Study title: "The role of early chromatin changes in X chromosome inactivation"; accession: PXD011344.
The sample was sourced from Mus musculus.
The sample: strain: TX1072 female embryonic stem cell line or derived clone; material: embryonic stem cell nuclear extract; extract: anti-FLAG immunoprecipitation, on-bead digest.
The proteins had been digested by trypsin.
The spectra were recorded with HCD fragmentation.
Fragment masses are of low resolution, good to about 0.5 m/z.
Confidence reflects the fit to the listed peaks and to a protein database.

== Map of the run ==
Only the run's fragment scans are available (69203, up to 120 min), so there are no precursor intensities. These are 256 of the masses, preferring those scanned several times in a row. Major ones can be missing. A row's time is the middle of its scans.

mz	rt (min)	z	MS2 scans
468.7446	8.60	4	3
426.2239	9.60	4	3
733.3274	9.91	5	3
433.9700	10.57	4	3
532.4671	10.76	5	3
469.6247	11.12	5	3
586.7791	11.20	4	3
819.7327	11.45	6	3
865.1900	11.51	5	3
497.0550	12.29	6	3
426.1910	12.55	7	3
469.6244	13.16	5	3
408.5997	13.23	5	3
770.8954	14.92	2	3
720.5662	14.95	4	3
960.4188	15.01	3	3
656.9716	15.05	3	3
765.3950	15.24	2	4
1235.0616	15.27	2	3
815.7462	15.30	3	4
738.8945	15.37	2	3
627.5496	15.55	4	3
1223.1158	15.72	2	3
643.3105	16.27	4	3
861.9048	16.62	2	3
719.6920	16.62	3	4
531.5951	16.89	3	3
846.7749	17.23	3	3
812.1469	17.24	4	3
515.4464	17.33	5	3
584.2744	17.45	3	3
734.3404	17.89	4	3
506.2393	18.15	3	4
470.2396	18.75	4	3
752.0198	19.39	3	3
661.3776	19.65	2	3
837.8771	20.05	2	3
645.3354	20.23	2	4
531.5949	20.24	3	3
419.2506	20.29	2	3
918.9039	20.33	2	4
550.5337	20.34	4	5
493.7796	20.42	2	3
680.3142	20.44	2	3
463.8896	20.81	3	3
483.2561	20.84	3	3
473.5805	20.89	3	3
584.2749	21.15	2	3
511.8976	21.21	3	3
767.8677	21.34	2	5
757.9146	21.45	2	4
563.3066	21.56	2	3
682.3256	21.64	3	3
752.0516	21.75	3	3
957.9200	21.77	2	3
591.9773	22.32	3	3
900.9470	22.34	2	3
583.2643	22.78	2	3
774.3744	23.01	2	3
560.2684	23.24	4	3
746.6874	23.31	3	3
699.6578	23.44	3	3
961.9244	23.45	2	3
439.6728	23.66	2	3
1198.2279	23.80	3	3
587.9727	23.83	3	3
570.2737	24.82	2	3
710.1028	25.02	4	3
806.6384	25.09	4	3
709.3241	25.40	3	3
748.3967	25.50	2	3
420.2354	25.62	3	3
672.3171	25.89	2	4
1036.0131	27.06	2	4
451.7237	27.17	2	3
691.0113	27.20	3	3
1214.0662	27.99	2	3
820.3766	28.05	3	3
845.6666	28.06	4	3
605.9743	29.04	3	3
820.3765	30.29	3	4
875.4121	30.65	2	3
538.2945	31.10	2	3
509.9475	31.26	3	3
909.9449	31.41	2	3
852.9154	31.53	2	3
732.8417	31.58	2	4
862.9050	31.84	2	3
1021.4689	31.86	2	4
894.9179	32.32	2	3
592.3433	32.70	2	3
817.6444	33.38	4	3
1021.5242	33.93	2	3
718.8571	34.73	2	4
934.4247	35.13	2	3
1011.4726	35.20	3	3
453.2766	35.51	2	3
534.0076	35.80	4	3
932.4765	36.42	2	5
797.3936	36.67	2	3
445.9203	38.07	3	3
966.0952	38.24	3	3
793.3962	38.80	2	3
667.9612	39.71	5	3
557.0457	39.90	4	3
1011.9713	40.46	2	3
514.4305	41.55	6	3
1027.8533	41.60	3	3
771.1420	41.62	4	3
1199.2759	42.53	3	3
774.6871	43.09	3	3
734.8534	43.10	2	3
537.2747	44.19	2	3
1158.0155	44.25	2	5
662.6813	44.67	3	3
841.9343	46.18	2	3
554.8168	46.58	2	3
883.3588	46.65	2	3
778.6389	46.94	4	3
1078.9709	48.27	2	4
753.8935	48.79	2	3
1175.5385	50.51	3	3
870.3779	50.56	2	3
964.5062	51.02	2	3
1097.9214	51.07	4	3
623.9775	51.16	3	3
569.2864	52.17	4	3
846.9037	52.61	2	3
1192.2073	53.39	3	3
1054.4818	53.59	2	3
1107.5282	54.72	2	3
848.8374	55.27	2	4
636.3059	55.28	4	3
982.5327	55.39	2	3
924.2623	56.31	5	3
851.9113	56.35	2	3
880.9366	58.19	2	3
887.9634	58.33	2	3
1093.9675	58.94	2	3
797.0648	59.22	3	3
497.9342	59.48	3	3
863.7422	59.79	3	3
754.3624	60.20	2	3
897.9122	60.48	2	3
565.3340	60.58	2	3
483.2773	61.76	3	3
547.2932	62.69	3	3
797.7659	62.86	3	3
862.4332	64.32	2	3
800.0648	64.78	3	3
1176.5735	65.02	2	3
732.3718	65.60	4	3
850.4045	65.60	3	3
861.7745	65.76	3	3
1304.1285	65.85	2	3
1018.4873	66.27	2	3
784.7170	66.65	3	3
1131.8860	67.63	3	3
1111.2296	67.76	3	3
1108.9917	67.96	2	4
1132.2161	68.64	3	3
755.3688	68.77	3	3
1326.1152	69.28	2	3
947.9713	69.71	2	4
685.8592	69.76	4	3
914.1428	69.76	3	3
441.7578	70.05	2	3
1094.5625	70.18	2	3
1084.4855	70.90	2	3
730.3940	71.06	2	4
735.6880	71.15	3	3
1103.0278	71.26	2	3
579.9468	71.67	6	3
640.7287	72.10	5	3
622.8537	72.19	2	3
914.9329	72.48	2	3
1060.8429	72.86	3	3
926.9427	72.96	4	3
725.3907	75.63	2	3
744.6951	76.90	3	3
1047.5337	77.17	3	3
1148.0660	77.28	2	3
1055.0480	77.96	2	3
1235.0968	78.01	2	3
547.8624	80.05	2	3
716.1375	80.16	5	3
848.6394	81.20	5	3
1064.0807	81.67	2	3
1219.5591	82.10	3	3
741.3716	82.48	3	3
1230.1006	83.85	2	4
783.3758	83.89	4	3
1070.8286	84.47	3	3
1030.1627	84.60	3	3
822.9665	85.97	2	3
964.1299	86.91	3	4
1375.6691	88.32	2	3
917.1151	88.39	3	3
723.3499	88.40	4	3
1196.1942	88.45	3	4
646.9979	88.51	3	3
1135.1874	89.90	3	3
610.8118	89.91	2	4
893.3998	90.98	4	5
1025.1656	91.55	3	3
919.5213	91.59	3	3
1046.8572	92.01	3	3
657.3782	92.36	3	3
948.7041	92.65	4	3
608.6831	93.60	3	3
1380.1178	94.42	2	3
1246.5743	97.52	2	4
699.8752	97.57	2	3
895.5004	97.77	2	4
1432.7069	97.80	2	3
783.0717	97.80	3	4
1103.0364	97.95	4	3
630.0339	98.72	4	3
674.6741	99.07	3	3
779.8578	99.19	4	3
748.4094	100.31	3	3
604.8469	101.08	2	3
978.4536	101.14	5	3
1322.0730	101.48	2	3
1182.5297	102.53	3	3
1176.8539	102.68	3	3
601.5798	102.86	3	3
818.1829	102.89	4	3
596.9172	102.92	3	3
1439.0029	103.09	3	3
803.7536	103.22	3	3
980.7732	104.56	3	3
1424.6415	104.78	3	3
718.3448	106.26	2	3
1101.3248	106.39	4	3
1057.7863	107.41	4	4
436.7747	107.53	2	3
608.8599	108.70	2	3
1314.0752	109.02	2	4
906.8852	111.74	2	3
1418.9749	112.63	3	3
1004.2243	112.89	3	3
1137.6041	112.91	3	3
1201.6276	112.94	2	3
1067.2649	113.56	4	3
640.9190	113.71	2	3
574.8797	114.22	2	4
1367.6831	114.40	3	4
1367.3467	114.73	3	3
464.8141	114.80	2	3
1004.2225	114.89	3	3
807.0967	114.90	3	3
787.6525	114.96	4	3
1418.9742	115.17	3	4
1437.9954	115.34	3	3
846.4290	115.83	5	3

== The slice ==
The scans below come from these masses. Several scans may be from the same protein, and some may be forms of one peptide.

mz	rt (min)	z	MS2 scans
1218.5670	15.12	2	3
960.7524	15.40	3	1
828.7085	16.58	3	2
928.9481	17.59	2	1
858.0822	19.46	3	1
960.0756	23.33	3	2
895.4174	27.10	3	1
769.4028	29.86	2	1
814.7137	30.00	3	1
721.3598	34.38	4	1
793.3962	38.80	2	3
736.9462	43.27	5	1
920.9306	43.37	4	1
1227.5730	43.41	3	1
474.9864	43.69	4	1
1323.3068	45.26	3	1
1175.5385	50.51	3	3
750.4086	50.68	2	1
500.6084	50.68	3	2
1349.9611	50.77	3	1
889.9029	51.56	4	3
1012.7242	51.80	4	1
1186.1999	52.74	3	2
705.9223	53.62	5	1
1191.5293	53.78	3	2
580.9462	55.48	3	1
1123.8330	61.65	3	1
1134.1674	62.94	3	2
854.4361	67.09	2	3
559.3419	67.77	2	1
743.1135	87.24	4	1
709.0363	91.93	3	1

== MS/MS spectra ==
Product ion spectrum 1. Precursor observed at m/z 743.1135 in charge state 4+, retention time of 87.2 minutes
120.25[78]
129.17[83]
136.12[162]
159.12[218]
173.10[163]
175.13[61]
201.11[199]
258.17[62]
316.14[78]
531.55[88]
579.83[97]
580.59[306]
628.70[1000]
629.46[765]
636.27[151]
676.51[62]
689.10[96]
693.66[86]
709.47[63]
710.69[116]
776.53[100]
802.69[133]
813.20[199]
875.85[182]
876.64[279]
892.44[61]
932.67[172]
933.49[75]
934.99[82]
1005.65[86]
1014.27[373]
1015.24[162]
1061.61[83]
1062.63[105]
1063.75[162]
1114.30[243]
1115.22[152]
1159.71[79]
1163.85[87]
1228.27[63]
Peptide: AEWEQVTVYLFCDDHKLQQYALNR
Assignment confidence: firm, 99%
Source protein: Ribosomal biogenesis protein LAS1L (Las1l, A2BE28)
Peak annotations: imm F = 120.25; imm Y = 136.12; imm W = 159.12; a2 = 173.10; y1 = 175.13; b2 = 201.11; y5 = 636.27; y16+++ = 676.51; y11++ or b17+++ = 693.66; y17+++ = 709.47; y13++ = 802.69; y14++ = 875.85; y7 = 892.44; y15++ or b23+++ = 932.67; y8 = 1005.65; y16++ = 1014.27; y17++ = 1063.75; y18++ = 1114.30; y19++ = 1163.85

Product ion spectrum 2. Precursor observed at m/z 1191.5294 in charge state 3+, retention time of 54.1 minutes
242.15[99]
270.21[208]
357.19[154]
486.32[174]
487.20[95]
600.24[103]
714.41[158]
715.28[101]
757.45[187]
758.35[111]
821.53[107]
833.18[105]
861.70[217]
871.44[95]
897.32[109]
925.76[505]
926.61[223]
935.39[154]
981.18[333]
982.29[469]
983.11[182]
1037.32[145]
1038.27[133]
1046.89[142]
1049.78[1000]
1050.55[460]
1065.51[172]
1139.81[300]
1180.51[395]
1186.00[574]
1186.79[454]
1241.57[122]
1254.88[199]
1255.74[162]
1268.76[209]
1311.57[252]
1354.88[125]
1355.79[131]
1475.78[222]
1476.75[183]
Peptide: RLSENNC[+47.9847]SLDDWEIGAGHLSSSAFNSEKNESK
Assignment confidence: good, 85%
Also possible: other [speculative, 15%]
Source protein: LIM domain and actin-binding protein 1 (Lima1, Q9ERG0)
Peak annotations: a2 = 242.15; b2 = 270.21; b3 = 357.19; b4 = 486.32; b5 = 600.24; b6 = 714.41; y7 = 821.53; y15++ = 833.18; y16++ = 861.70; y17++ = 897.32; y18++ = 925.76; y8 or b8-NH3 = 935.39; y19++ = 982.29; y20++ = 1046.89; b9 = 1065.51; y21++ or y31+++ = 1139.81; b10 = 1180.51; y23++ = 1254.88; y25++ = 1354.88; b27-H2O++ = 1475.78

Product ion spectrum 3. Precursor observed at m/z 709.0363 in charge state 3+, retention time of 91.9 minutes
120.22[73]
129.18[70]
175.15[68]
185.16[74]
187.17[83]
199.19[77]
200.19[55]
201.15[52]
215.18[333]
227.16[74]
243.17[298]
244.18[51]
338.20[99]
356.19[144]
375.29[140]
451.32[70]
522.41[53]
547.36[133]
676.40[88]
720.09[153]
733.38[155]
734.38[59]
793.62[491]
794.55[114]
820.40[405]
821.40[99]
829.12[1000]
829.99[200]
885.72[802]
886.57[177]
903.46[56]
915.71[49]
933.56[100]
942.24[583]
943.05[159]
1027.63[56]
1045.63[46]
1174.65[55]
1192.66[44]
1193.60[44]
Peptide: ELLLAFSRDFLSGEGDLSR
Assignment confidence: firm, 99%
Source protein: Abnormal spindle-like microcephaly-associated protein homolog (Aspm, Q8CJ27)
Peak annotations: imm F = 120.22; y1 = 175.15; a2 = 215.18; b2 = 243.17; b3-H2O = 338.20; b3 = 356.19; y3 = 375.29; b5-H2O = 522.41; y5 = 547.36; y6 = 676.40; y13++ = 720.09; y7 = 733.38; y7 M+1 = 734.38; y14++ = 793.62; y8 = 820.40; y8 M+1 = 821.40; y15++ = 829.12; y16++ = 885.72; y9 = 933.56; y17++ = 942.24; b9-H2O = 1027.63; b9 = 1045.63; b10-H2O = 1174.65; b10 = 1192.66

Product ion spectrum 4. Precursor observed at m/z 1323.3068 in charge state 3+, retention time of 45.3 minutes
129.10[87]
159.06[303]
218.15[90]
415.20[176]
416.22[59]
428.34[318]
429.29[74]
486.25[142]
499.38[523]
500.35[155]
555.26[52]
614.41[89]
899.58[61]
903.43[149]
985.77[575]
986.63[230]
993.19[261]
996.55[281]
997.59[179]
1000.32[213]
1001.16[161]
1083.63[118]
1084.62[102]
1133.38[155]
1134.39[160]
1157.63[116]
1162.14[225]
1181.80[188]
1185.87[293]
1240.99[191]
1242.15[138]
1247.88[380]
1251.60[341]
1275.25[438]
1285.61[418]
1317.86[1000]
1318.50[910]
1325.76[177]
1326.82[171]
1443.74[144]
Peptide: DLWASKSDNEETLGRPAQPPNAGESPHSPGVEDAPIAK
Assignment confidence: good, 90%
Source protein: LIM domain and actin-binding protein 1 (Lima1, Q9ERG0)
Peak annotations: y1-H2O = 129.10; imm W = 159.06; y2 = 218.15; b3 = 415.20; b3 M+1 = 416.22; y4 = 428.34; y4 M+1 = 429.29; b4 = 486.25; y5 = 499.38; y5 M+1 = 500.35; b5-H2O = 555.26; y6 = 614.41; y9 = 899.58; b8 = 903.43; y20++ = 985.77; y10 = 996.55; y10 M+1 = 997.59; b18++ or b9-NH3 = 1000.32; y11 = 1083.63; y11 M+1 = 1084.62

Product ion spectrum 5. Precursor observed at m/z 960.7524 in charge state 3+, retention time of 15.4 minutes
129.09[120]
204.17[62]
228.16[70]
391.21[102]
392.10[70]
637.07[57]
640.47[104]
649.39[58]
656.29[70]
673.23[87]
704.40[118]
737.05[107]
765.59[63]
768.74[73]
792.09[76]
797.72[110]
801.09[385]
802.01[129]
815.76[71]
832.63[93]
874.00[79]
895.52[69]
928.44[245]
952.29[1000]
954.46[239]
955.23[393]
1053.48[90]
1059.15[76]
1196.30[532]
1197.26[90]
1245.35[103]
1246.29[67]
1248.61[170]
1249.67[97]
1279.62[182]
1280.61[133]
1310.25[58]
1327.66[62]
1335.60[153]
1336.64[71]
Peptide: MENCLGDSRHEAEKPETSENTETSGK isolated at M+1
Assignment confidence: tentative, 40%
Also possible: other [tentative, 60%]
Source protein: LIM domain and actin-binding protein 1 (Lima1, Q9ERG0), if the peptide is right
Peak annotations: y1-H2O = 129.09; y2 = 204.17; b11++ = 637.07; y12++ = 640.47; y13++ = 704.40; b13++ = 737.05; y14++ = 768.74; b14-H2O++ = 792.09; b14++ = 801.09; y24+++ = 874.00; y17-H2O++ = 928.44; y9 = 952.29; prec-H2O+++ = 954.46; y10 = 1053.48; y19++ = 1059.15; y12 = 1279.62; y12 M+1 = 1280.61; y24++ = 1310.25

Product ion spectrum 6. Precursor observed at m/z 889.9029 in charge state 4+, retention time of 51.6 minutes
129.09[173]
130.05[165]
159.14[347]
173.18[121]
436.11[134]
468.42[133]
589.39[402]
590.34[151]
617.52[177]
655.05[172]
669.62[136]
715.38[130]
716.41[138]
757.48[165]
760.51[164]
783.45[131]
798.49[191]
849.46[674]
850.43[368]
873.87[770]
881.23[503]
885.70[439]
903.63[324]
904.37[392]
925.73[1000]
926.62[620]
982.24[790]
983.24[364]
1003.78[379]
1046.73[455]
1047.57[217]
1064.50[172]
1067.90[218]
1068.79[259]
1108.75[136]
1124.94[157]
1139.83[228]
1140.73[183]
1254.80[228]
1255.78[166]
Peptide: RLSENNC[+31.9898]SLDDWEIGAGHLSSSAFNSEKNESK
Assignment confidence: speculative, 20%
Also possible: RLSENNCSLDDW[+31.9898]EIGAGHLSSSAFNSEKNESK [speculative, 15%]; other [fair, 65%]
Localization is not certain.
Source protein: LIM domain and actin-binding protein 1 (Lima1, Q9ERG0), if the peptide is right
Peak annotations, assuming the first: a1 or y1-H2O = 129.09; imm W = 159.14; y8++ or b4-H2O = 468.42; y18+++ = 617.52; y19+++ = 655.05; b19+++ = 715.38; y6-H2O = 716.41; b7 = 849.46; b7 M+1 = 850.43; prec-H2O++++ = 885.70; y25+++ = 903.63; y18++ = 925.73; y19++ = 982.24; y20++ = 1046.73; y9-H2O = 1064.50; y29+++ = 1067.90; b30+++ = 1108.75; y21++ = 1139.83; y23++ = 1254.80

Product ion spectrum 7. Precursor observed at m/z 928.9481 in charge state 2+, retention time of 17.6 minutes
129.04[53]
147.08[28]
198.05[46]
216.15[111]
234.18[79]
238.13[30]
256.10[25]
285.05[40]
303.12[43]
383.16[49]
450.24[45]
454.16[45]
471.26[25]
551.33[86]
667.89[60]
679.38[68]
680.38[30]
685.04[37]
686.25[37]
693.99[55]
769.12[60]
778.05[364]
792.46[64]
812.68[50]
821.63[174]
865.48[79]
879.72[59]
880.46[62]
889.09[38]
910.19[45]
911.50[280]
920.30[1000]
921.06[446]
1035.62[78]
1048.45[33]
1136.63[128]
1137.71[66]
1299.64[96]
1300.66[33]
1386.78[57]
Peptide: QSSPASYTNELKTSESK
Assignment confidence: firm, 99%
Source protein: LIM domain and actin-binding protein 1 (Lima1, Q9ERG0)
Peak annotations: y1-H2O = 129.04; y1 = 147.08; b2-H2O = 198.05; b2 = 216.15; y2 = 234.18; b3-H2O = 285.05; b3 = 303.12; b4-NH3 = 383.16; y4 = 450.24; b5-NH3 = 454.16; b5 = 471.26; y5 = 551.33; y6 = 679.38; y6 M+1 = 680.38; y12++ = 693.99; y14++ = 778.05; y7 = 792.46; y15++ = 821.63; prec-H2O++ = 920.30; y9 = 1035.62; b10-NH3 = 1048.45; y10 = 1136.63; y10 M+1 = 1137.71; y11 = 1299.64; y11 M+1 = 1300.66; y12 = 1386.78

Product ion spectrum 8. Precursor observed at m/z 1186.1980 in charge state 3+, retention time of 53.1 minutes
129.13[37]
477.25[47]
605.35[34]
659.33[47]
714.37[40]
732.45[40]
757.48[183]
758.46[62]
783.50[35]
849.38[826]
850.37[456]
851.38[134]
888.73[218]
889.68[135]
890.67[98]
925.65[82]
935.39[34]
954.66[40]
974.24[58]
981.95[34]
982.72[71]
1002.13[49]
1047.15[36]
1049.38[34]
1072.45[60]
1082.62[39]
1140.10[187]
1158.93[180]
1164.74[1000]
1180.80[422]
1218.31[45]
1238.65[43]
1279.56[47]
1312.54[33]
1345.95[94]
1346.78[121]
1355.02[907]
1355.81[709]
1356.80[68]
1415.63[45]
Peptide: RLSENNC[+31.9898]SLDDWEIGAGHLSSSAFNSEKNESK
Assignment confidence: tentative, 40%
Also possible: other [tentative, 60%]
Source protein: LIM domain and actin-binding protein 1 (Lima1, Q9ERG0), if the peptide is right
Peak annotations: y4 = 477.25; y5 = 605.35; b6 = 714.37; b7 = 849.38; b7 M+1 = 850.37; y18++ = 925.65; y8 = 935.39; y19++ = 981.95; b9 = 1049.38; y9 = 1082.62; b21++ = 1158.93; b10 = 1164.74; b11 = 1279.56; y25-H2O++ or y25-NH3++ = 1345.95; y25++ = 1355.02

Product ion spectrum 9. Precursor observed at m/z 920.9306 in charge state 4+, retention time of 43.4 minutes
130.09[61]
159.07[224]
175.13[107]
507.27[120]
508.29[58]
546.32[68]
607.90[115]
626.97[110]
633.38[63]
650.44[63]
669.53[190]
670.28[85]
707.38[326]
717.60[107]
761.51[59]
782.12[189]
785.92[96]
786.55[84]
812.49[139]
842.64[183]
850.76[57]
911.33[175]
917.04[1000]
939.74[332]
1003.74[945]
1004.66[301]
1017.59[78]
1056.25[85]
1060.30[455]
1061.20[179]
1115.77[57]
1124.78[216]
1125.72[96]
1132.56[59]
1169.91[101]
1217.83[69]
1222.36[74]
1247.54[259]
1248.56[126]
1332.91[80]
Peptide: RLSENNCSLDDWEIGAGHLSSSAFNSEKNESKR
Assignment confidence: firm, 99%
Source protein: LIM domain and actin-binding protein 1 (Lima1, Q9ERG0)
Peak annotations: imm W = 159.07; y1 = 175.13; y9++ = 546.32; y16+++ = 607.90; y17+++ = 626.97; y5 = 633.38; y18+++ = 650.44; y19+++ = 669.53; y20+++ = 707.38; b12++ = 717.60; y6 = 761.51; b13++ = 782.12; y22+++ = 812.49; y15++ = 842.64; y23+++ = 850.76; y16++ = 911.33; y17++ = 939.74; y19++ = 1003.74; b9 = 1017.59; b19++ = 1056.25; y20++ = 1060.30; y21-H2O++ = 1115.77; y21++ = 1124.78; b10 = 1132.56; y22++ = 1217.83; b23++ = 1222.36; b11 = 1247.54; b11 M+1 = 1248.56; y24++ = 1332.91

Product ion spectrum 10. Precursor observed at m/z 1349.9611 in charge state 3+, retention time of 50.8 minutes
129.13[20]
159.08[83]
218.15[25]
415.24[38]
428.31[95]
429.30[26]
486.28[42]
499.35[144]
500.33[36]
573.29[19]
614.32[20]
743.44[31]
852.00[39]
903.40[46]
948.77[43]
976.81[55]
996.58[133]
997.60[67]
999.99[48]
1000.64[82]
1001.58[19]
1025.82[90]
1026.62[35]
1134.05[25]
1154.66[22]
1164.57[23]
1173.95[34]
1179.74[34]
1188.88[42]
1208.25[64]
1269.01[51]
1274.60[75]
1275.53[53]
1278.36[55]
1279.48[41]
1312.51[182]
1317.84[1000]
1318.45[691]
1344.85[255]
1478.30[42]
Peptide: DLWASKSDNEETLGRPAQPPNAGES[+79.9663]PHSPGVEDAPIAK
Assignment confidence: tentative, 45%
Also possible: DLWASKSDNEETLGRPAQPPNAGESPHS[+79.9663]PGVEDAPIAK [tentative, 40%]; other [speculative, 15%]
Localization is not certain.
Source protein: LIM domain and actin-binding protein 1 (Lima1, Q9ERG0)
Peak annotations, assuming the first: y1-H2O = 129.13; imm W = 159.08; y2 = 218.15; b3 = 415.24; y4 = 428.31; y4 M+1 = 429.30; b4 = 486.28; y5 = 499.35; y5 M+1 = 500.33; b5 = 573.29; y6 = 614.32; y7 = 743.44; b15++ = 852.00; b8 = 903.40; y10 = 996.58; y10 M+1 = 997.60; b18++ = 999.99; y20++ = 1025.82; y23-H2O++ = 1164.57

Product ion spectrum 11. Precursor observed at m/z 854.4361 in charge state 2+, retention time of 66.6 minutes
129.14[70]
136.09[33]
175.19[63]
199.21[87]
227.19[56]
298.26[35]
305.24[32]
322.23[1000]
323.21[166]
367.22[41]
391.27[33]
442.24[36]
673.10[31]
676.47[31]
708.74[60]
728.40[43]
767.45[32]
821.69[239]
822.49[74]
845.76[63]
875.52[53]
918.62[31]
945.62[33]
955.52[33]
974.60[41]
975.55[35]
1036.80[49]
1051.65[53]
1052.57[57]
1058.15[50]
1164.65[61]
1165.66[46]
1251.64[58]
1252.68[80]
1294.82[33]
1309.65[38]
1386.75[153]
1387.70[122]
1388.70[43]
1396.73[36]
Peptide: LLANQQVFHISC[+31.9898]FR
Assignment confidence: good, 90%
Source protein: LIM domain and actin-binding protein 1 (Lima1, Q9ERG0)
Peak annotations: y1 = 175.19; a2 = 199.21; b2 = 227.19; b3 = 298.26; y2-NH3 = 305.24; y2 = 322.23; b7 = 767.45; b9 = 1051.65; b10 = 1164.65; b10 M+1 = 1165.66; b11 = 1251.64; b12 = 1386.75; b12 M+1 = 1387.70

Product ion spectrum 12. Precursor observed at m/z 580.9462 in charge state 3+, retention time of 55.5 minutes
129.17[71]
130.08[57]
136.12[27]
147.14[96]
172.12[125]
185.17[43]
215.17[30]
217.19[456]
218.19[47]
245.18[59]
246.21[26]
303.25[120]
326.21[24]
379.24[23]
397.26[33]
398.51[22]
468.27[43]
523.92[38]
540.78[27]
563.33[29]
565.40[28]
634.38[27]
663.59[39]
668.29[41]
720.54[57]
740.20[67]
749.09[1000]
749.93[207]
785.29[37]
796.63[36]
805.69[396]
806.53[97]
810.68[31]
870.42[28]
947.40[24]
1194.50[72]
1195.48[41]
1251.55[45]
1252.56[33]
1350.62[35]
Peptide: MLGNGRLEAMCFDGVK
Assignment confidence: firm, 99%
Source protein: Eukaryotic translation initiation factor 1A, X-chromosomal (Eif1ax, Q8BMJ3)
Peak annotations: y1-H2O = 129.17; y1 = 147.14; a2 = 217.19; b2 = 245.18; y3 = 303.25; y5 = 565.40; y12++ = 663.59; y6 = 668.29; y14++ = 749.09; y15++ = 805.69; y8 = 870.42

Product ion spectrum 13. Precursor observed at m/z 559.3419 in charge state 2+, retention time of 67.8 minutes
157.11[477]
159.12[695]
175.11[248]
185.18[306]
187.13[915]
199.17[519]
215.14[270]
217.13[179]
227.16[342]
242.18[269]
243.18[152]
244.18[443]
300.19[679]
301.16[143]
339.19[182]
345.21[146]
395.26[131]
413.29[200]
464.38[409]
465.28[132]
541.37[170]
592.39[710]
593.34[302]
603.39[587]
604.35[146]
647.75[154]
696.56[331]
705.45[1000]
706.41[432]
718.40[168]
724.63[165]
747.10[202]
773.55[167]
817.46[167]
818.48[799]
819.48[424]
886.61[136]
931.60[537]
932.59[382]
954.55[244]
Peptide: SVLLIQAAFR
Assignment confidence: firm, 99%
Source protein: Abnormal spindle-like microcephaly-associated protein homolog (Aspm, Q8CJ27)
Peak annotations: y1-H2O = 157.11; a2 = 159.12; y1 = 175.11; b2 = 187.13; b3 = 300.19; b4-H2O = 395.26; b4 = 413.29; y4 = 464.38; y4 M+1 = 465.28; y5 = 592.39; y5 M+1 = 593.34; y6 = 705.45; y6 M+1 = 706.41; y7 = 818.48; y7 M+1 = 819.48; y8 = 931.60; y8 M+1 = 932.59

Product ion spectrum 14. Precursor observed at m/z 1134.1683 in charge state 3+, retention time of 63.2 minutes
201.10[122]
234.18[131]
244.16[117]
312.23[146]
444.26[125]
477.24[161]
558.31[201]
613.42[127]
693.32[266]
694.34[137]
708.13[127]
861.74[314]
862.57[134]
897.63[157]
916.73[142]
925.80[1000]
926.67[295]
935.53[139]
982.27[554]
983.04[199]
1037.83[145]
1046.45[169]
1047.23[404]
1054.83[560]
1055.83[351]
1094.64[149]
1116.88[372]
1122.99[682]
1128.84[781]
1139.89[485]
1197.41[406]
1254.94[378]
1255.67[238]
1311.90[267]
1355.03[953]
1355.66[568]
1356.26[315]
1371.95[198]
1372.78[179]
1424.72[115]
Compared with scan 2, the neutral mass is about 172.08 Da lighter. Recurring here: that scan's y16++, y18++, y19++, y20++, y23++ and y25++.
Peptide: LSENNC[+31.9898]SLDDWEIGAGHLSSSAFNSEKNESK
Assignment confidence: good, 90%
Source protein: LIM domain and actin-binding protein 1 (Lima1, Q9ERG0)
Peak annotations: b2 = 201.10; y2 = 234.18; b3-H2O = 312.23; b4 = 444.26; y4 = 477.24; b5 = 558.31; b6 = 693.32; b6 M+1 = 694.34; y13++ = 708.13; y16++ = 861.74; y18-H2O++ = 916.73; y18++ = 925.80; y8 = 935.53; y19++ = 982.27; b19++ or y20-H2O++ = 1037.83; y20++ = 1046.45; y21++ = 1139.89; y22++ = 1197.41; y23++ = 1254.94; y25++ = 1355.03

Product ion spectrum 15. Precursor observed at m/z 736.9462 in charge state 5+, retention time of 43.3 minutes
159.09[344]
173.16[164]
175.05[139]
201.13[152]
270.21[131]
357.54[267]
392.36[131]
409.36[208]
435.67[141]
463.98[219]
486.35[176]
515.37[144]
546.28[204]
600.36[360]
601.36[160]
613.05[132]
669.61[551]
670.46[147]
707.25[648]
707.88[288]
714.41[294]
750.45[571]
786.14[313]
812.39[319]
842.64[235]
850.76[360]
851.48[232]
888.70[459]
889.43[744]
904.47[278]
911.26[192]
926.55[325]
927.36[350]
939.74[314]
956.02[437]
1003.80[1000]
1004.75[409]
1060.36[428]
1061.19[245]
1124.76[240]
Same neutral mass as scan 9, at another charge and at about the same time. Recurring here: scan 9's y17++, y19++, y19+++, y20++, y20+++, y21++, y22+++ and y23+++.
Peptide: RLSENNCSLDDWEIGAGHLSSSAFNSEKNESKR
Assignment confidence: firm, 99%
Source protein: LIM domain and actin-binding protein 1 (Lima1, Q9ERG0)
Peak annotations: imm W = 159.09; y1 = 175.05; b2 = 270.21; b6++ or b3 = 357.54; b7++ = 409.36; b4 = 486.35; y9++ = 546.28; b5 = 600.36; b5 M+1 = 601.36; y19+++ = 669.61; y20+++ = 707.25; b6 = 714.41; y21+++ = 750.45; y14++ = 786.14; y22+++ = 812.39; y15++ = 842.64; y23+++ = 850.76; b8 = 904.47; y16++ = 911.26; y25+++ = 926.55; y17++ = 939.74; y19++ = 1003.80; y20++ = 1060.36; y21++ = 1124.76

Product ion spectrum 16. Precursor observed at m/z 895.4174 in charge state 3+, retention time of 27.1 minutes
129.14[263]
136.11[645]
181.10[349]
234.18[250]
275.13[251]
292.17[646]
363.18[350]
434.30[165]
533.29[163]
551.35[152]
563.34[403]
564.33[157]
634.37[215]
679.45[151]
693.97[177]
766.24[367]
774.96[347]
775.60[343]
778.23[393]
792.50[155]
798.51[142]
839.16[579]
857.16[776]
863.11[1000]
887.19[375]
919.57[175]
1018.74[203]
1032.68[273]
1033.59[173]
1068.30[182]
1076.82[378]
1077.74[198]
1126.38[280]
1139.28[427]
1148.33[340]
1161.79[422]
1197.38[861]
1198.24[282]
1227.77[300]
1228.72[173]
Peptide: YQAAVSKQSS[+79.9663]PASYTNELKTSESK
Assignment confidence: tentative, 45%
Also possible: YQAAVS[+79.9663]KQSSPASYTNELKTSESK [speculative, 20%]; YQAAVSKQS[+79.9663]SPASYTNELKTSESK [speculative, 15%]; YQAAVSKQSSPASY[+79.9663]TNELKTSESK [speculative, 10%]; other [speculative, 10%]
Localization is not certain.
Source protein: LIM domain and actin-binding protein 1 (Lima1, Q9ERG0)
Peak annotations, assuming the first: y1-H2O = 129.14; imm Y = 136.11; y2 = 234.18; b2-NH3 = 275.13; b2 = 292.17; y3 or b3 = 363.18; b4 = 434.30; b5 = 533.29; y5 = 551.35; y6 = 679.45; y12++ = 693.97; y14++ = 778.23; y7 = 792.50; y22+++ = 798.51; prec-H3PO4+++ = 863.11; b19-H3PO4++ = 1018.74; b10-H3PO4 or y18++ = 1032.68; y19++ = 1076.82; y20++ = 1126.38; y22-H3PO4++ = 1148.33; y21++ or b21++ = 1161.79; y22++ = 1197.38

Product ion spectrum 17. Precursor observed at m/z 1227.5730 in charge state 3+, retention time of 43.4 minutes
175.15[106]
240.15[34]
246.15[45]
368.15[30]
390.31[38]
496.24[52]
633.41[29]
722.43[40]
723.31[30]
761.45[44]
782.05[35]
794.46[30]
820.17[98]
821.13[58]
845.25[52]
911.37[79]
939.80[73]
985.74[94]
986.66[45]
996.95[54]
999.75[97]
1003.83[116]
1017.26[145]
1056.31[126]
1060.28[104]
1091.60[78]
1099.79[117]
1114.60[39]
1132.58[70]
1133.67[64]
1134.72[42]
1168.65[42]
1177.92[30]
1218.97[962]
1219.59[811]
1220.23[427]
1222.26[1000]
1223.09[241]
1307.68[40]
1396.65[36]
Same neutral mass as scan 15, at another charge and at about the same time. The peaks in common include that scan's y1, y16++, y17++, y19++ and y20++.
Peptide: RLSENNCSLDDWEIGAGHLSSSAFNSEKNESKR
Assignment confidence: firm, 99%
Source protein: LIM domain and actin-binding protein 1 (Lima1, Q9ERG0)
Peak annotations: y1 = 175.15; y3 = 390.31; y5 = 633.41; y6 = 761.45; b13++ = 782.05; y16++ = 911.37; y17++ = 939.80; b18++ = 999.75; y19++ = 1003.83; b28+++ or b9 = 1017.26; b19++ = 1056.31; y20++ = 1060.28; y9 = 1091.60; b20++ = 1099.79; b10-H2O = 1114.60; b10 = 1132.58; b10 M+1 = 1133.67; a11 = 1219.59; b23++ = 1222.26; y12 = 1396.65

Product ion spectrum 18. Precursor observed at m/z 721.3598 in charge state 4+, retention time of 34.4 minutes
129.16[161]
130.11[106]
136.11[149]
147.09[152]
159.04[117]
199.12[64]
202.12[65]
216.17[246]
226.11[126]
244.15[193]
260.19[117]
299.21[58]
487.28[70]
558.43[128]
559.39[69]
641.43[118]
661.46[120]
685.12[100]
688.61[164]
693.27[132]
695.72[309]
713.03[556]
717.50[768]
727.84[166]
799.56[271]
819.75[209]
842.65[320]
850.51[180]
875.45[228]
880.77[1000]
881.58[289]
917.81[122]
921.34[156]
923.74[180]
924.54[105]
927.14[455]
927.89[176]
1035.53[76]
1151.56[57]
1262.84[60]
Peptide: NENESEKRELVFKEDGQEYAQVIK
Assignment confidence: firm, 99%
Source protein: Eukaryotic translation initiation factor 1A, X-chromosomal (Eif1ax, Q8BMJ3) (or a close relative)
Peak annotations: y1-H2O = 129.16; imm Y = 136.11; y1 = 147.09; a2 = 216.17; b2-H2O = 226.11; b2 = 244.15; y2 = 260.19; y5 = 558.43; y17+++ or b6-H2O = 685.12; y18+++ = 727.84; b20+++ or y20+++ = 799.56; y21+++ = 842.65; y7 = 850.51; y22+++ = 880.77; y23+++ = 923.74; y9 = 1035.53; b21++ = 1262.84

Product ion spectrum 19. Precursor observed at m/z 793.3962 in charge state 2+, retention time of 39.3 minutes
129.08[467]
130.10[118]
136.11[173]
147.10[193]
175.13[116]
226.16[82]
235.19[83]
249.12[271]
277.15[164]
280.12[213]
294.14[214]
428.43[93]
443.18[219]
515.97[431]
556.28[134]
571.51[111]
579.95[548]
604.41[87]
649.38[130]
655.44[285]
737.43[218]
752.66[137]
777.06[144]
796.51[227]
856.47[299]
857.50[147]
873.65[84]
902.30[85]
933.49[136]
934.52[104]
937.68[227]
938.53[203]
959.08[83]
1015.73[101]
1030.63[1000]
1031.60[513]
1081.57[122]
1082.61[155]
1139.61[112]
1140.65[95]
Peptide: IYC[+47.9847]KPHFNQLFK
Assignment confidence: good, 90%
Source protein: LIM domain and actin-binding protein 1 (Lima1, Q9ERG0)
Peak annotations: y1-H2O = 129.08; imm Y = 136.11; y1 = 147.10; a2 = 249.12; b2 = 277.15; y2 = 294.14; y8++ = 515.97; b4 = 556.28; y9++ = 579.95; y5 = 649.38; y10++ = 655.44; y6 = 796.51; y7 = 933.49; y7 M+1 = 934.52; y8 = 1030.63; y8 M+1 = 1031.60

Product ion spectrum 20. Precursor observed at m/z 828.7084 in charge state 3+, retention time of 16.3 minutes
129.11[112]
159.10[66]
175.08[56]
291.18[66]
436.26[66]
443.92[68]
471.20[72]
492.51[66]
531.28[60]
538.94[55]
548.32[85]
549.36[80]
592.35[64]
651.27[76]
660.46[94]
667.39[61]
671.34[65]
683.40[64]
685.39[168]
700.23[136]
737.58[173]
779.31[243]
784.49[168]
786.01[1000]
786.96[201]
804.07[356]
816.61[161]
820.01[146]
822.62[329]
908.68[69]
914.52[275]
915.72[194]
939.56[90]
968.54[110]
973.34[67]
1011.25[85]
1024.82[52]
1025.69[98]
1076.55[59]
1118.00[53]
Peptide: WEQKENVPPGPEAC[+47.9847]SVHQEGSK
Assignment confidence: speculative, 35%
Also possible: other [fair, 65%]
Source protein: LIM domain and actin-binding protein 1 (Lima1, Q9ERG0), if the peptide is right
Peak annotations: y1-H2O = 129.11; y3 = 291.18; y8++ = 436.26; y5-NH3 = 531.28; y5 = 548.32; y12++ = 660.46; y6-H2O = 667.39; b5-H2O = 683.40; y6 = 685.39; y14++ = 737.58; y7 = 784.49; y15++ = 786.01; prec-H2O+++ = 822.62; b7 = 914.52

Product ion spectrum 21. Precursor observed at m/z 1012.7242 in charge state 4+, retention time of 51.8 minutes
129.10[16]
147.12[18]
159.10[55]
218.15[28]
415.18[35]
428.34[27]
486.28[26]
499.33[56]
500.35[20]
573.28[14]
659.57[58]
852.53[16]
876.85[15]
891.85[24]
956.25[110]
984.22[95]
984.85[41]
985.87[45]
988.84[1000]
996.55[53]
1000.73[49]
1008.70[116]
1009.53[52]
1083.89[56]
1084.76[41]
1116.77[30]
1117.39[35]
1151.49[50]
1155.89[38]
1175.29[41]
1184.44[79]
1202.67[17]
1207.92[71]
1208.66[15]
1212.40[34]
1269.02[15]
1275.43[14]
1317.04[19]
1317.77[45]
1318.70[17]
Peptide: DLWASKSDNEETLGRPAQPPNAGES[+79.9663]PHSPGVEDAPIAK
Assignment confidence: speculative, 30%
Also possible: DLWASKS[+79.9663]DNEETLGRPAQPPNAGESPHSPGVEDAPIAK [speculative, 30%]; DLWASKSDNEET[+79.9663]LGRPAQPPNAGESPHSPGVEDAPIAK [speculative, 15%]; DLWASKSDNEETLGRPAQPPNAGESPHS[+79.9663]PGVEDAPIAK [speculative, 10%]; other [speculative, 15%]
Localization is not certain.
Source protein: LIM domain and actin-binding protein 1 (Lima1, Q9ERG0), if the peptide is right
Peak annotations, assuming the first: y1-H2O = 129.10; y1 = 147.12; imm W = 159.10; y2 = 218.15; b3 = 415.18; y4 = 428.34; b4 = 486.28; y5 = 499.33; y5 M+1 = 500.35; b5 = 573.28; y13++ = 659.57; y10 = 996.55; y13 = 1317.77; y13 M+1 = 1318.70

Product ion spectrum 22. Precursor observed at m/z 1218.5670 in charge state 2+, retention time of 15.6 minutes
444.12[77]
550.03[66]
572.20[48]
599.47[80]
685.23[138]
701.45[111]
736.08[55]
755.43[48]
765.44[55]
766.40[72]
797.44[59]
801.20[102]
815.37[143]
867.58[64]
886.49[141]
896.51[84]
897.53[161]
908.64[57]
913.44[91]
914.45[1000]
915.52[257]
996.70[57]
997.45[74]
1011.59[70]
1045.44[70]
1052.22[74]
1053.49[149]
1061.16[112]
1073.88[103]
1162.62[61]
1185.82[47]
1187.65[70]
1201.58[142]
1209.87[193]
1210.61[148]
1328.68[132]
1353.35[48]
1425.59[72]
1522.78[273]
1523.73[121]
Peptide: WEQKENVPPGPEACSVHQEGSK
Assignment confidence: firm, 99%
Source protein: LIM domain and actin-binding protein 1 (Lima1, Q9ERG0)
Peak annotations: b3 = 444.12; b4 = 572.20; y6 = 685.23; b5 = 701.45; y7-H2O = 766.40; b6-H2O = 797.44; b6 = 815.37; a7 = 886.49; b7-H2O = 896.51; b7-NH3 = 897.53; b7 = 914.45; b7 M+1 = 915.52; b8 = 1011.59; y10 = 1045.44; y20-H2O++ = 1052.22; y20++ = 1061.16; b19++ = 1073.88; prec-H2O++ = 1209.87; y13 = 1328.68; y14 = 1425.59; y15 = 1522.78; y15 M+1 = 1523.73

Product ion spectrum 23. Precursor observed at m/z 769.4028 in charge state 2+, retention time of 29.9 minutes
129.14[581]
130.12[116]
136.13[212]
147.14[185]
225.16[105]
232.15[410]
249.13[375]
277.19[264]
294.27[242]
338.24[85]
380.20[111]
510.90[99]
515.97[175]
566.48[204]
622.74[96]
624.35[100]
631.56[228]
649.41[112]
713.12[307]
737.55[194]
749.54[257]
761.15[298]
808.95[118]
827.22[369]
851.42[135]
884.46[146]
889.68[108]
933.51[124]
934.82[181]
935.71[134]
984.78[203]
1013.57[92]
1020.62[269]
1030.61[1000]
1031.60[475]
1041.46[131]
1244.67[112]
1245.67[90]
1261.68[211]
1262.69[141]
Compared with scan 19, this peptide measures about 47.99 Da lighter. The peaks in common include that scan's b2, y1, y2, y5, y7, y8 and y8++. Moved by the same mass, divided by the ion's charge: that scan's y10++ to 631.56.
Peptide: IYCKPHFNQLFK
Assignment confidence: firm, 99%
Source protein: LIM domain and actin-binding protein 1 (Lima1, Q9ERG0)
Peak annotations: y1-H2O = 129.14; imm Y = 136.13; y1 = 147.14; a2 = 249.13; b2 = 277.19; y2 = 294.27; b3 = 380.20; y8++ = 515.97; b9++ = 566.48; y10++ = 631.56; y5 = 649.41; y11++ = 713.12; y7 = 933.51; y8-NH3 = 1013.57; y8 = 1030.61; y8 M+1 = 1031.60; b10 = 1244.67; b10 M+1 = 1245.67; y10 = 1261.68; y10 M+1 = 1262.69

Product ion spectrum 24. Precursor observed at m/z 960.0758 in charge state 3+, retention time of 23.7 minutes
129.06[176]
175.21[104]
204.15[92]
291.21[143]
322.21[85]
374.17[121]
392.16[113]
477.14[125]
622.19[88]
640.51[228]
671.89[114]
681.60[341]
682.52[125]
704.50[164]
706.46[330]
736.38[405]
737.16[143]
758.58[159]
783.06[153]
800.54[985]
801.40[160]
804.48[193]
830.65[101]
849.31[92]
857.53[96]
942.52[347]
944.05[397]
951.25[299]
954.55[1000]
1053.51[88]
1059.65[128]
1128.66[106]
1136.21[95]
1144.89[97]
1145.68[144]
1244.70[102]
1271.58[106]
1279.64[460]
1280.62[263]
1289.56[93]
Peptide: M[+15.9949]EN[-17.0265]CLGDSRHEAEKPETSENTETSGK
Assignment confidence: fair, 70%
Also possible: other [speculative, 30%]
Source protein: LIM domain and actin-binding protein 1 (Lima1, Q9ERG0), if the peptide is right
Peak annotations: y1-H2O = 129.06; y2 = 204.15; y3 = 291.21; b3 = 374.17; y4 = 392.16; b4 = 477.14; y12++ = 640.51; y13++ = 704.50; y19+++ = 706.46; y7 = 736.38; b14++ = 800.54; y15++ = 804.48; b8 = 849.31; y10 = 1053.51; y21-H2O++ = 1136.21; y21++ = 1144.89; b11 = 1271.58; y12 = 1279.64; y12 M+1 = 1280.62

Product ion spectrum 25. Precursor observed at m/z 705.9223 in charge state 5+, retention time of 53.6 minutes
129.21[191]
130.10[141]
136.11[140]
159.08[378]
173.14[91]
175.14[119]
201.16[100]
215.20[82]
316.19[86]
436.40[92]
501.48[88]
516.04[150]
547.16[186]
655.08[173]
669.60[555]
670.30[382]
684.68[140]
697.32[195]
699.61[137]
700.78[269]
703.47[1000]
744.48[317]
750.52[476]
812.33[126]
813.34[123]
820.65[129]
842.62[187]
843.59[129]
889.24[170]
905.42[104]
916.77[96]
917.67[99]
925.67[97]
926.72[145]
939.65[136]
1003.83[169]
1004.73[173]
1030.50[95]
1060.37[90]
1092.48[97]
Peptide: LSENNCSLDDWEIGAGHLSSSAFNSEKN[+0.9840]ESKR
Assignment confidence: tentative, 40%
Also possible: LSENNCSLDDWEIGAGHLSSSAFN[+0.9840]SEKNESKR [speculative, 25%]; LSEN[+0.9840]NCSLDDWEIGAGHLSSSAFNSEKNESKR [speculative, 10%]; LSENN[+0.9840]CSLDDWEIGAGHLSSSAFNSEKNESKR [speculative, 10%]; other [speculative, 15%]
Localization is not certain.
Source protein: LIM domain and actin-binding protein 1 (Lima1, Q9ERG0), if the peptide is right
Peak annotations, assuming the first: imm W = 159.08; a2 = 173.14; y1 = 175.14; b2 = 201.16; y19+++ = 669.60; y12++ = 699.61; y6-H2O or y21-H2O+++ = 744.48; y21+++ = 750.52; y24+++ = 889.24; y20++ or y29-H2O+++ = 1060.37; y9 = 1092.48

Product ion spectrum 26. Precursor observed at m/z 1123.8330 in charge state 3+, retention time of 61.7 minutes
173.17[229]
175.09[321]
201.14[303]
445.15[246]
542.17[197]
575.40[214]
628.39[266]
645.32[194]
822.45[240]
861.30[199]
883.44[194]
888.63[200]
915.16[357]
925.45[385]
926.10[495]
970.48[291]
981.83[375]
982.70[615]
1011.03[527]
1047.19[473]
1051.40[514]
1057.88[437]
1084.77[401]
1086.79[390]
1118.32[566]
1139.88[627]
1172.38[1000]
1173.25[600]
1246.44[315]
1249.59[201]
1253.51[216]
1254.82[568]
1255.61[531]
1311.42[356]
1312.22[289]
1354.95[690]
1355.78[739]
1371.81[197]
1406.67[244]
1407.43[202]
Peptide: LSEN[+0.9840]NCSLDDWEIGAGHLSSSAFNSEKNESK
Assignment confidence: speculative, 35%
Also possible: LSENNCSLDDWEIGAGHLSSSAFNSEKN[+0.9840]ESK [speculative, 30%]; other [speculative, 35%]
Localization is not certain.
Source protein: LIM domain and actin-binding protein 1 (Lima1, Q9ERG0), if the peptide is right
Peak annotations, assuming the first: a2 = 173.17; b2 = 201.14; b4 = 445.15; b5-NH3 or y9++ = 542.17; b6-NH3 = 645.32; y16++ = 861.30; y18++ = 925.45; y19++ = 981.83; y21++ = 1139.88; y23++ = 1254.82; y24++ = 1311.42; y25++ = 1354.95

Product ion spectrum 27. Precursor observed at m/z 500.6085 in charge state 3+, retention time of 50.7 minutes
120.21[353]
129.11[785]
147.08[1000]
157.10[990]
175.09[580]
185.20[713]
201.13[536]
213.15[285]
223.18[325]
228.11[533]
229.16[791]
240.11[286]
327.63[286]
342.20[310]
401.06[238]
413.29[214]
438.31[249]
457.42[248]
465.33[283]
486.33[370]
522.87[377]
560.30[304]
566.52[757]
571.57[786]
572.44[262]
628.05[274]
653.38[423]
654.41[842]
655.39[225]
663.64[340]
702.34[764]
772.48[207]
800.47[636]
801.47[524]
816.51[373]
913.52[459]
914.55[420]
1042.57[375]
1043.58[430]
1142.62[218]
Peptide: SSAIVEIFSKYQK
Assignment confidence: firm, 99%
Source protein: LIM domain and actin-binding protein 1 (Lima1, Q9ERG0)
Peak annotations: imm F = 120.21; y1-H2O = 129.11; y1 or a2 = 147.08; b2-H2O = 157.10; b2 = 175.09; b3-H2O = 228.11; y5++ = 327.63; y6++ = 401.06; y10-H2O+++ or y10-NH3+++ = 413.29; y3 = 438.31; y7++ = 457.42; y4 = 566.52; y9++ = 571.57; y10++ = 628.05; y5 = 653.38; y11++ = 663.64; y6 = 800.47; y7 = 913.52; y8 = 1042.57

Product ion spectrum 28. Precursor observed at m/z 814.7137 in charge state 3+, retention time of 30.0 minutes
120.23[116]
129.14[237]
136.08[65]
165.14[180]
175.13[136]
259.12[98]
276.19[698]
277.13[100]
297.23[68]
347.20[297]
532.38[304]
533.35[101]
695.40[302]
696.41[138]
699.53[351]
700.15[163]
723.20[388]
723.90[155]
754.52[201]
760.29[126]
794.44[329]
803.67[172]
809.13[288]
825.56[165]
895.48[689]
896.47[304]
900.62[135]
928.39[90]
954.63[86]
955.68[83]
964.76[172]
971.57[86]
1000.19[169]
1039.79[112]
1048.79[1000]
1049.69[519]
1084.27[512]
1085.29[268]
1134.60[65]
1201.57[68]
Peptide: FQAP[+15.9949]AKE[-18.0106]SCVECQKTVYPMER
Assignment confidence: speculative, 25%
Also possible: FQAPAKE[-18.0106]SCVECQKTVYPM[+15.9949]ER [speculative, 5%]; other [fair, 70%]
Localization is not certain.
Source protein: LIM domain and actin-binding protein 1 (Lima1, Q9ERG0), if the peptide is right
Peak annotations, assuming the first: imm Y = 136.08; y1 = 175.13; b2-NH3 = 259.12; b2 = 276.19; b3 = 347.20; y4 = 532.38; y4 M+1 = 533.35; y5 = 695.40; y5 M+1 = 696.41; y18+++ = 699.53; y19+++ = 723.20; y6 = 794.44; prec-H2O+++ = 809.13; y7 = 895.48; y7 M+1 = 896.47; y18++ = 1048.79; y19++ = 1084.27

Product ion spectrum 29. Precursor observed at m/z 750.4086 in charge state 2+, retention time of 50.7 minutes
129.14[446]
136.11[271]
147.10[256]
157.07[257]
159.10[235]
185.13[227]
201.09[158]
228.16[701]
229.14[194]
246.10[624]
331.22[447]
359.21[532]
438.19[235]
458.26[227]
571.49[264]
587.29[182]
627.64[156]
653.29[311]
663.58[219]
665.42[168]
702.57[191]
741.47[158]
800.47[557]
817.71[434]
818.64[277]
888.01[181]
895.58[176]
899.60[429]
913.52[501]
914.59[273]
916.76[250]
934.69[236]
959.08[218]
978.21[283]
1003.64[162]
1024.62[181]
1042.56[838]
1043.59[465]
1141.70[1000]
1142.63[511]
Same neutral mass as scan 27, at another charge and at about the same time. The peaks in common include that scan's y3, y5, y6, y7, y8, y9++ and y11++.
Peptide: SSAIVEIFSKYQK
Assignment confidence: firm, 99%
Source protein: LIM domain and actin-binding protein 1 (Lima1, Q9ERG0)
Peak annotations: y1-H2O = 129.14; imm Y = 136.11; y1 or a2 = 147.10; b2-H2O = 157.07; b3-H2O = 228.16; b3 = 246.10; a4 = 331.22; b4 = 359.21; y3 = 438.19; b5 = 458.26; y9++ = 571.49; b6 = 587.29; y5 = 653.29; y11++ = 663.58; prec-H2O++ = 741.47; y6 = 800.47; y7-H2O = 895.58; y7 = 913.52; y7 M+1 = 914.59; y8-H2O = 1024.62; y8 = 1042.56; y8 M+1 = 1043.59; y9 = 1141.70; y9 M+1 = 1142.63

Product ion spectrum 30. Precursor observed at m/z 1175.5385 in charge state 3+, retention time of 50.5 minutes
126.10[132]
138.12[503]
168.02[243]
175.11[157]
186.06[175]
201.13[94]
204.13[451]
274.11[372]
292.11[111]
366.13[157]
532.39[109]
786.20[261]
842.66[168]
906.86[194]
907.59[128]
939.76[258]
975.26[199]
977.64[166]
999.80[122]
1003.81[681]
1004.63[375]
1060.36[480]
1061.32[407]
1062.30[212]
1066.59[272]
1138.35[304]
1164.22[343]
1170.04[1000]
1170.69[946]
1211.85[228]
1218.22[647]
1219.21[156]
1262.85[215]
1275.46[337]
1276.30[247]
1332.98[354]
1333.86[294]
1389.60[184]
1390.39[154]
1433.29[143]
Compared with scan 9, the neutral mass is about 156.10 Da lighter. The peaks in common include scan 9's y1, y15++, y17++, y19++, y20++ and y24++.
Peptide: LSENNCSLDDWEIGAGHLSSSAFNSEKNESKR
Assignment confidence: good, 90%
Source protein: LIM domain and actin-binding protein 1 (Lima1, Q9ERG0)
Peak annotations: y1 = 175.11; b2 = 201.13; y14++ = 786.20; y15++ = 842.66; y17++ = 939.76; y18++ = 975.26; y8 = 977.64; y19++ = 1003.81; y20++ = 1060.36; y23++ = 1275.46; y24++ = 1332.98; b12-NH3 or y25++ = 1389.60

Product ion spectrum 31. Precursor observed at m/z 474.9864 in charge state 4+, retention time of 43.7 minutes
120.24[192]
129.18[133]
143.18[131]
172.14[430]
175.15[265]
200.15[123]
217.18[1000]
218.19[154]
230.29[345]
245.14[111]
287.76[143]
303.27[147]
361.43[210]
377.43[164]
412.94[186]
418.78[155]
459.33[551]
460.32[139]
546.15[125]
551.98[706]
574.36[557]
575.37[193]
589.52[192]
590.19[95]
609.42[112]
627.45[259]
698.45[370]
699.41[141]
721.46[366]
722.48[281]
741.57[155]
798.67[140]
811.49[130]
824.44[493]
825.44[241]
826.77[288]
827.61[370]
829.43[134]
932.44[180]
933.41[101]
Compared with scan 12, the neutral mass is about 156.10 Da heavier. Shared peaks include that scan's b2. Moved by the same mass, divided by the ion's charge: that scan's y1 to 303.27 (y2 here), y3 to 459.33 (y4 here), y5 to 721.46 (y6 here), y6 to 824.44 (y7 here), y12++ to 741.57 (y13++ here).
Peptide: MLGNGRLEAMCFDGVKR
Assignment confidence: firm, 99%
Source protein: Eukaryotic translation initiation factor 1A, X-chromosomal (Eif1ax, Q8BMJ3)
Peak annotations: imm F = 120.24; y1 = 175.15; a2 = 217.18; y4++ = 230.29; b2 = 245.14; y5++ = 287.76; y2 = 303.27; y6++ = 361.43; y7++ = 412.94; y4 = 459.33; y4 M+1 = 460.32; y15+++ = 551.98; y5 = 574.36; y5 M+1 = 575.37; y6 = 721.46; y13++ = 741.57; y14++ = 798.67; y7 = 824.44; y7 M+1 = 825.44

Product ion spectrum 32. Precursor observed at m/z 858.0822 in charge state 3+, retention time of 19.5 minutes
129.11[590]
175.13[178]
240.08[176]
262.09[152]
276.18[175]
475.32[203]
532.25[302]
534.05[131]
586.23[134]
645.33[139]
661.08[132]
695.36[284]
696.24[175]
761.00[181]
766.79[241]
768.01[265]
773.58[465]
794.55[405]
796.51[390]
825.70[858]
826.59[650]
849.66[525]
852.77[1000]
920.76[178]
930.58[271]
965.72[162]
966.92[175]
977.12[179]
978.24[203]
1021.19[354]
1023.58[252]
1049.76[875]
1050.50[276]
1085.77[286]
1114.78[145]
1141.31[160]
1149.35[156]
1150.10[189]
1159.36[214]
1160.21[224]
Peptide: KFQAPAKESCVECQKTVYPMER
Assignment confidence: good, 90%
Source protein: LIM domain and actin-binding protein 1 (Lima1, Q9ERG0)
Peak annotations: y1 = 175.13; b2 = 276.18; b4 = 475.32; y4 = 532.25; y5 = 695.36; y6 = 794.55; b17-H2O++ = 930.58; y16++ = 965.72; b18++ = 1021.19; y8 = 1023.58; y18++ = 1049.76; y20++ = 1149.35

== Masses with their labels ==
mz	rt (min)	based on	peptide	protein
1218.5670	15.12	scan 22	WEQKENVPPGPEACSVHQEGSK	Lima1
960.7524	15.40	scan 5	MENCLGDSRHEAEKPETSENTETSGK isolated at M+1 (only a guess)	Lima1, if the peptide is right
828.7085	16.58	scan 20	WEQKENVPPGPEAC[+47.9847]SVHQEGSK (only a guess)	Lima1, if the peptide is right
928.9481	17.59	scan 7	QSSPASYTNELKTSESK	Lima1
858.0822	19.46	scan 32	KFQAPAKESCVECQKTVYPMER	Lima1
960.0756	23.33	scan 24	M[+15.9949]EN[-17.0265]CLGDSRHEAEKPETSENTETSGK (uncertain)	Lima1, if the peptide is right
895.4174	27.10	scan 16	YQAAVSKQSS[+79.9663]PASYTNELKTSESK (site uncertain)	Lima1
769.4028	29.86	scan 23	IYCKPHFNQLFK	Lima1
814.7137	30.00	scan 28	FQAP[+15.9949]AKE[-18.0106]SCVECQKTVYPMER (only a guess)	Lima1, if the peptide is right
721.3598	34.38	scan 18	NENESEKRELVFKEDGQEYAQVIK	Eif1ax (or a close relative)
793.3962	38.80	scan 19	IYC[+47.9847]KPHFNQLFK	Lima1
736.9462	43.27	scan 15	RLSENNCSLDDWEIGAGHLSSSAFNSEKNESKR	Lima1
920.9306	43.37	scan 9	RLSENNCSLDDWEIGAGHLSSSAFNSEKNESKR	Lima1
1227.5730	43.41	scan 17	RLSENNCSLDDWEIGAGHLSSSAFNSEKNESKR	Lima1
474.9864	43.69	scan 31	MLGNGRLEAMCFDGVKR	Eif1ax
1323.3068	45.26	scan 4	DLWASKSDNEETLGRPAQPPNAGESPHSPGVEDAPIAK	Lima1
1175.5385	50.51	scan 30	LSENNCSLDDWEIGAGHLSSSAFNSEKNESKR	Lima1
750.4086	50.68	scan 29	SSAIVEIFSKYQK	Lima1
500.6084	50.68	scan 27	SSAIVEIFSKYQK	Lima1
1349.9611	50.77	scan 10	DLWASKSDNEETLGRPAQPPNAGES[+79.9663]PHSPGVEDAPIAK (site uncertain)	Lima1
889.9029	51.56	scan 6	RLSENNC[+31.9898]SLDDWEIGAGHLSSSAFNSEKNESK (only a guess)	Lima1, if the peptide is right
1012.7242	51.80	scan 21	DLWASKSDNEETLGRPAQPPNAGES[+79.9663]PHSPGVEDAPIAK (only a guess)	Lima1, if the peptide is right
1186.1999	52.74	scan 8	RLSENNC[+31.9898]SLDDWEIGAGHLSSSAFNSEKNESK (only a guess)	Lima1, if the peptide is right
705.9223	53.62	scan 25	LSENNCSLDDWEIGAGHLSSSAFNSEKN[+0.9840]ESKR (only a guess)	Lima1, if the peptide is right
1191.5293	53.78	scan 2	RLSENNC[+47.9847]SLDDWEIGAGHLSSSAFNSEKNESK	Lima1
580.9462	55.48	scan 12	MLGNGRLEAMCFDGVK	Eif1ax
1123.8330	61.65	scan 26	LSEN[+0.9840]NCSLDDWEIGAGHLSSSAFNSEKNESK (only a guess)	Lima1, if the peptide is right
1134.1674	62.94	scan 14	LSENNC[+31.9898]SLDDWEIGAGHLSSSAFNSEKNESK	Lima1
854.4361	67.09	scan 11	LLANQQVFHISC[+31.9898]FR	Lima1
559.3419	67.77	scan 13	SVLLIQAAFR	Aspm
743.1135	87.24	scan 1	AEWEQVTVYLFCDDHKLQQYALNR	Las1l
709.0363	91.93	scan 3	ELLLAFSRDFLSGEGDLSR	Aspm

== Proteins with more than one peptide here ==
- Scans 2, 4, 7, 9, 10, 11, 14, 15, 16, 17, 19, 22, 23, 27, 29, 30 and 32: 12 peptides of LIM domain and actin-binding protein 1 (Lima1, Q9ERG0). These scans cover residues 31-43, 223-255, 274-297, 301-322, 379-414, 434-445 and 461-498 of its 753 residues. Scans 5, 6, 8, 20, 21, 24, 25, 26 and 28 may belong here too.
- Scans 3 and 13: 2 peptides of Abnormal spindle-like microcephaly-associated protein homolog (Aspm, Q8CJ27). These scans cover residues 892-910 and 2210-2219 of its 3122 residues.
- Scans 12, 18 and 31: 3 peptides of Eukaryotic translation initiation factor 1A, X-chromosomal (Eif1ax, Q8BMJ3). These scans cover residues 17-57 of its 144 residues. 1 of the peptides could also come from a close relative.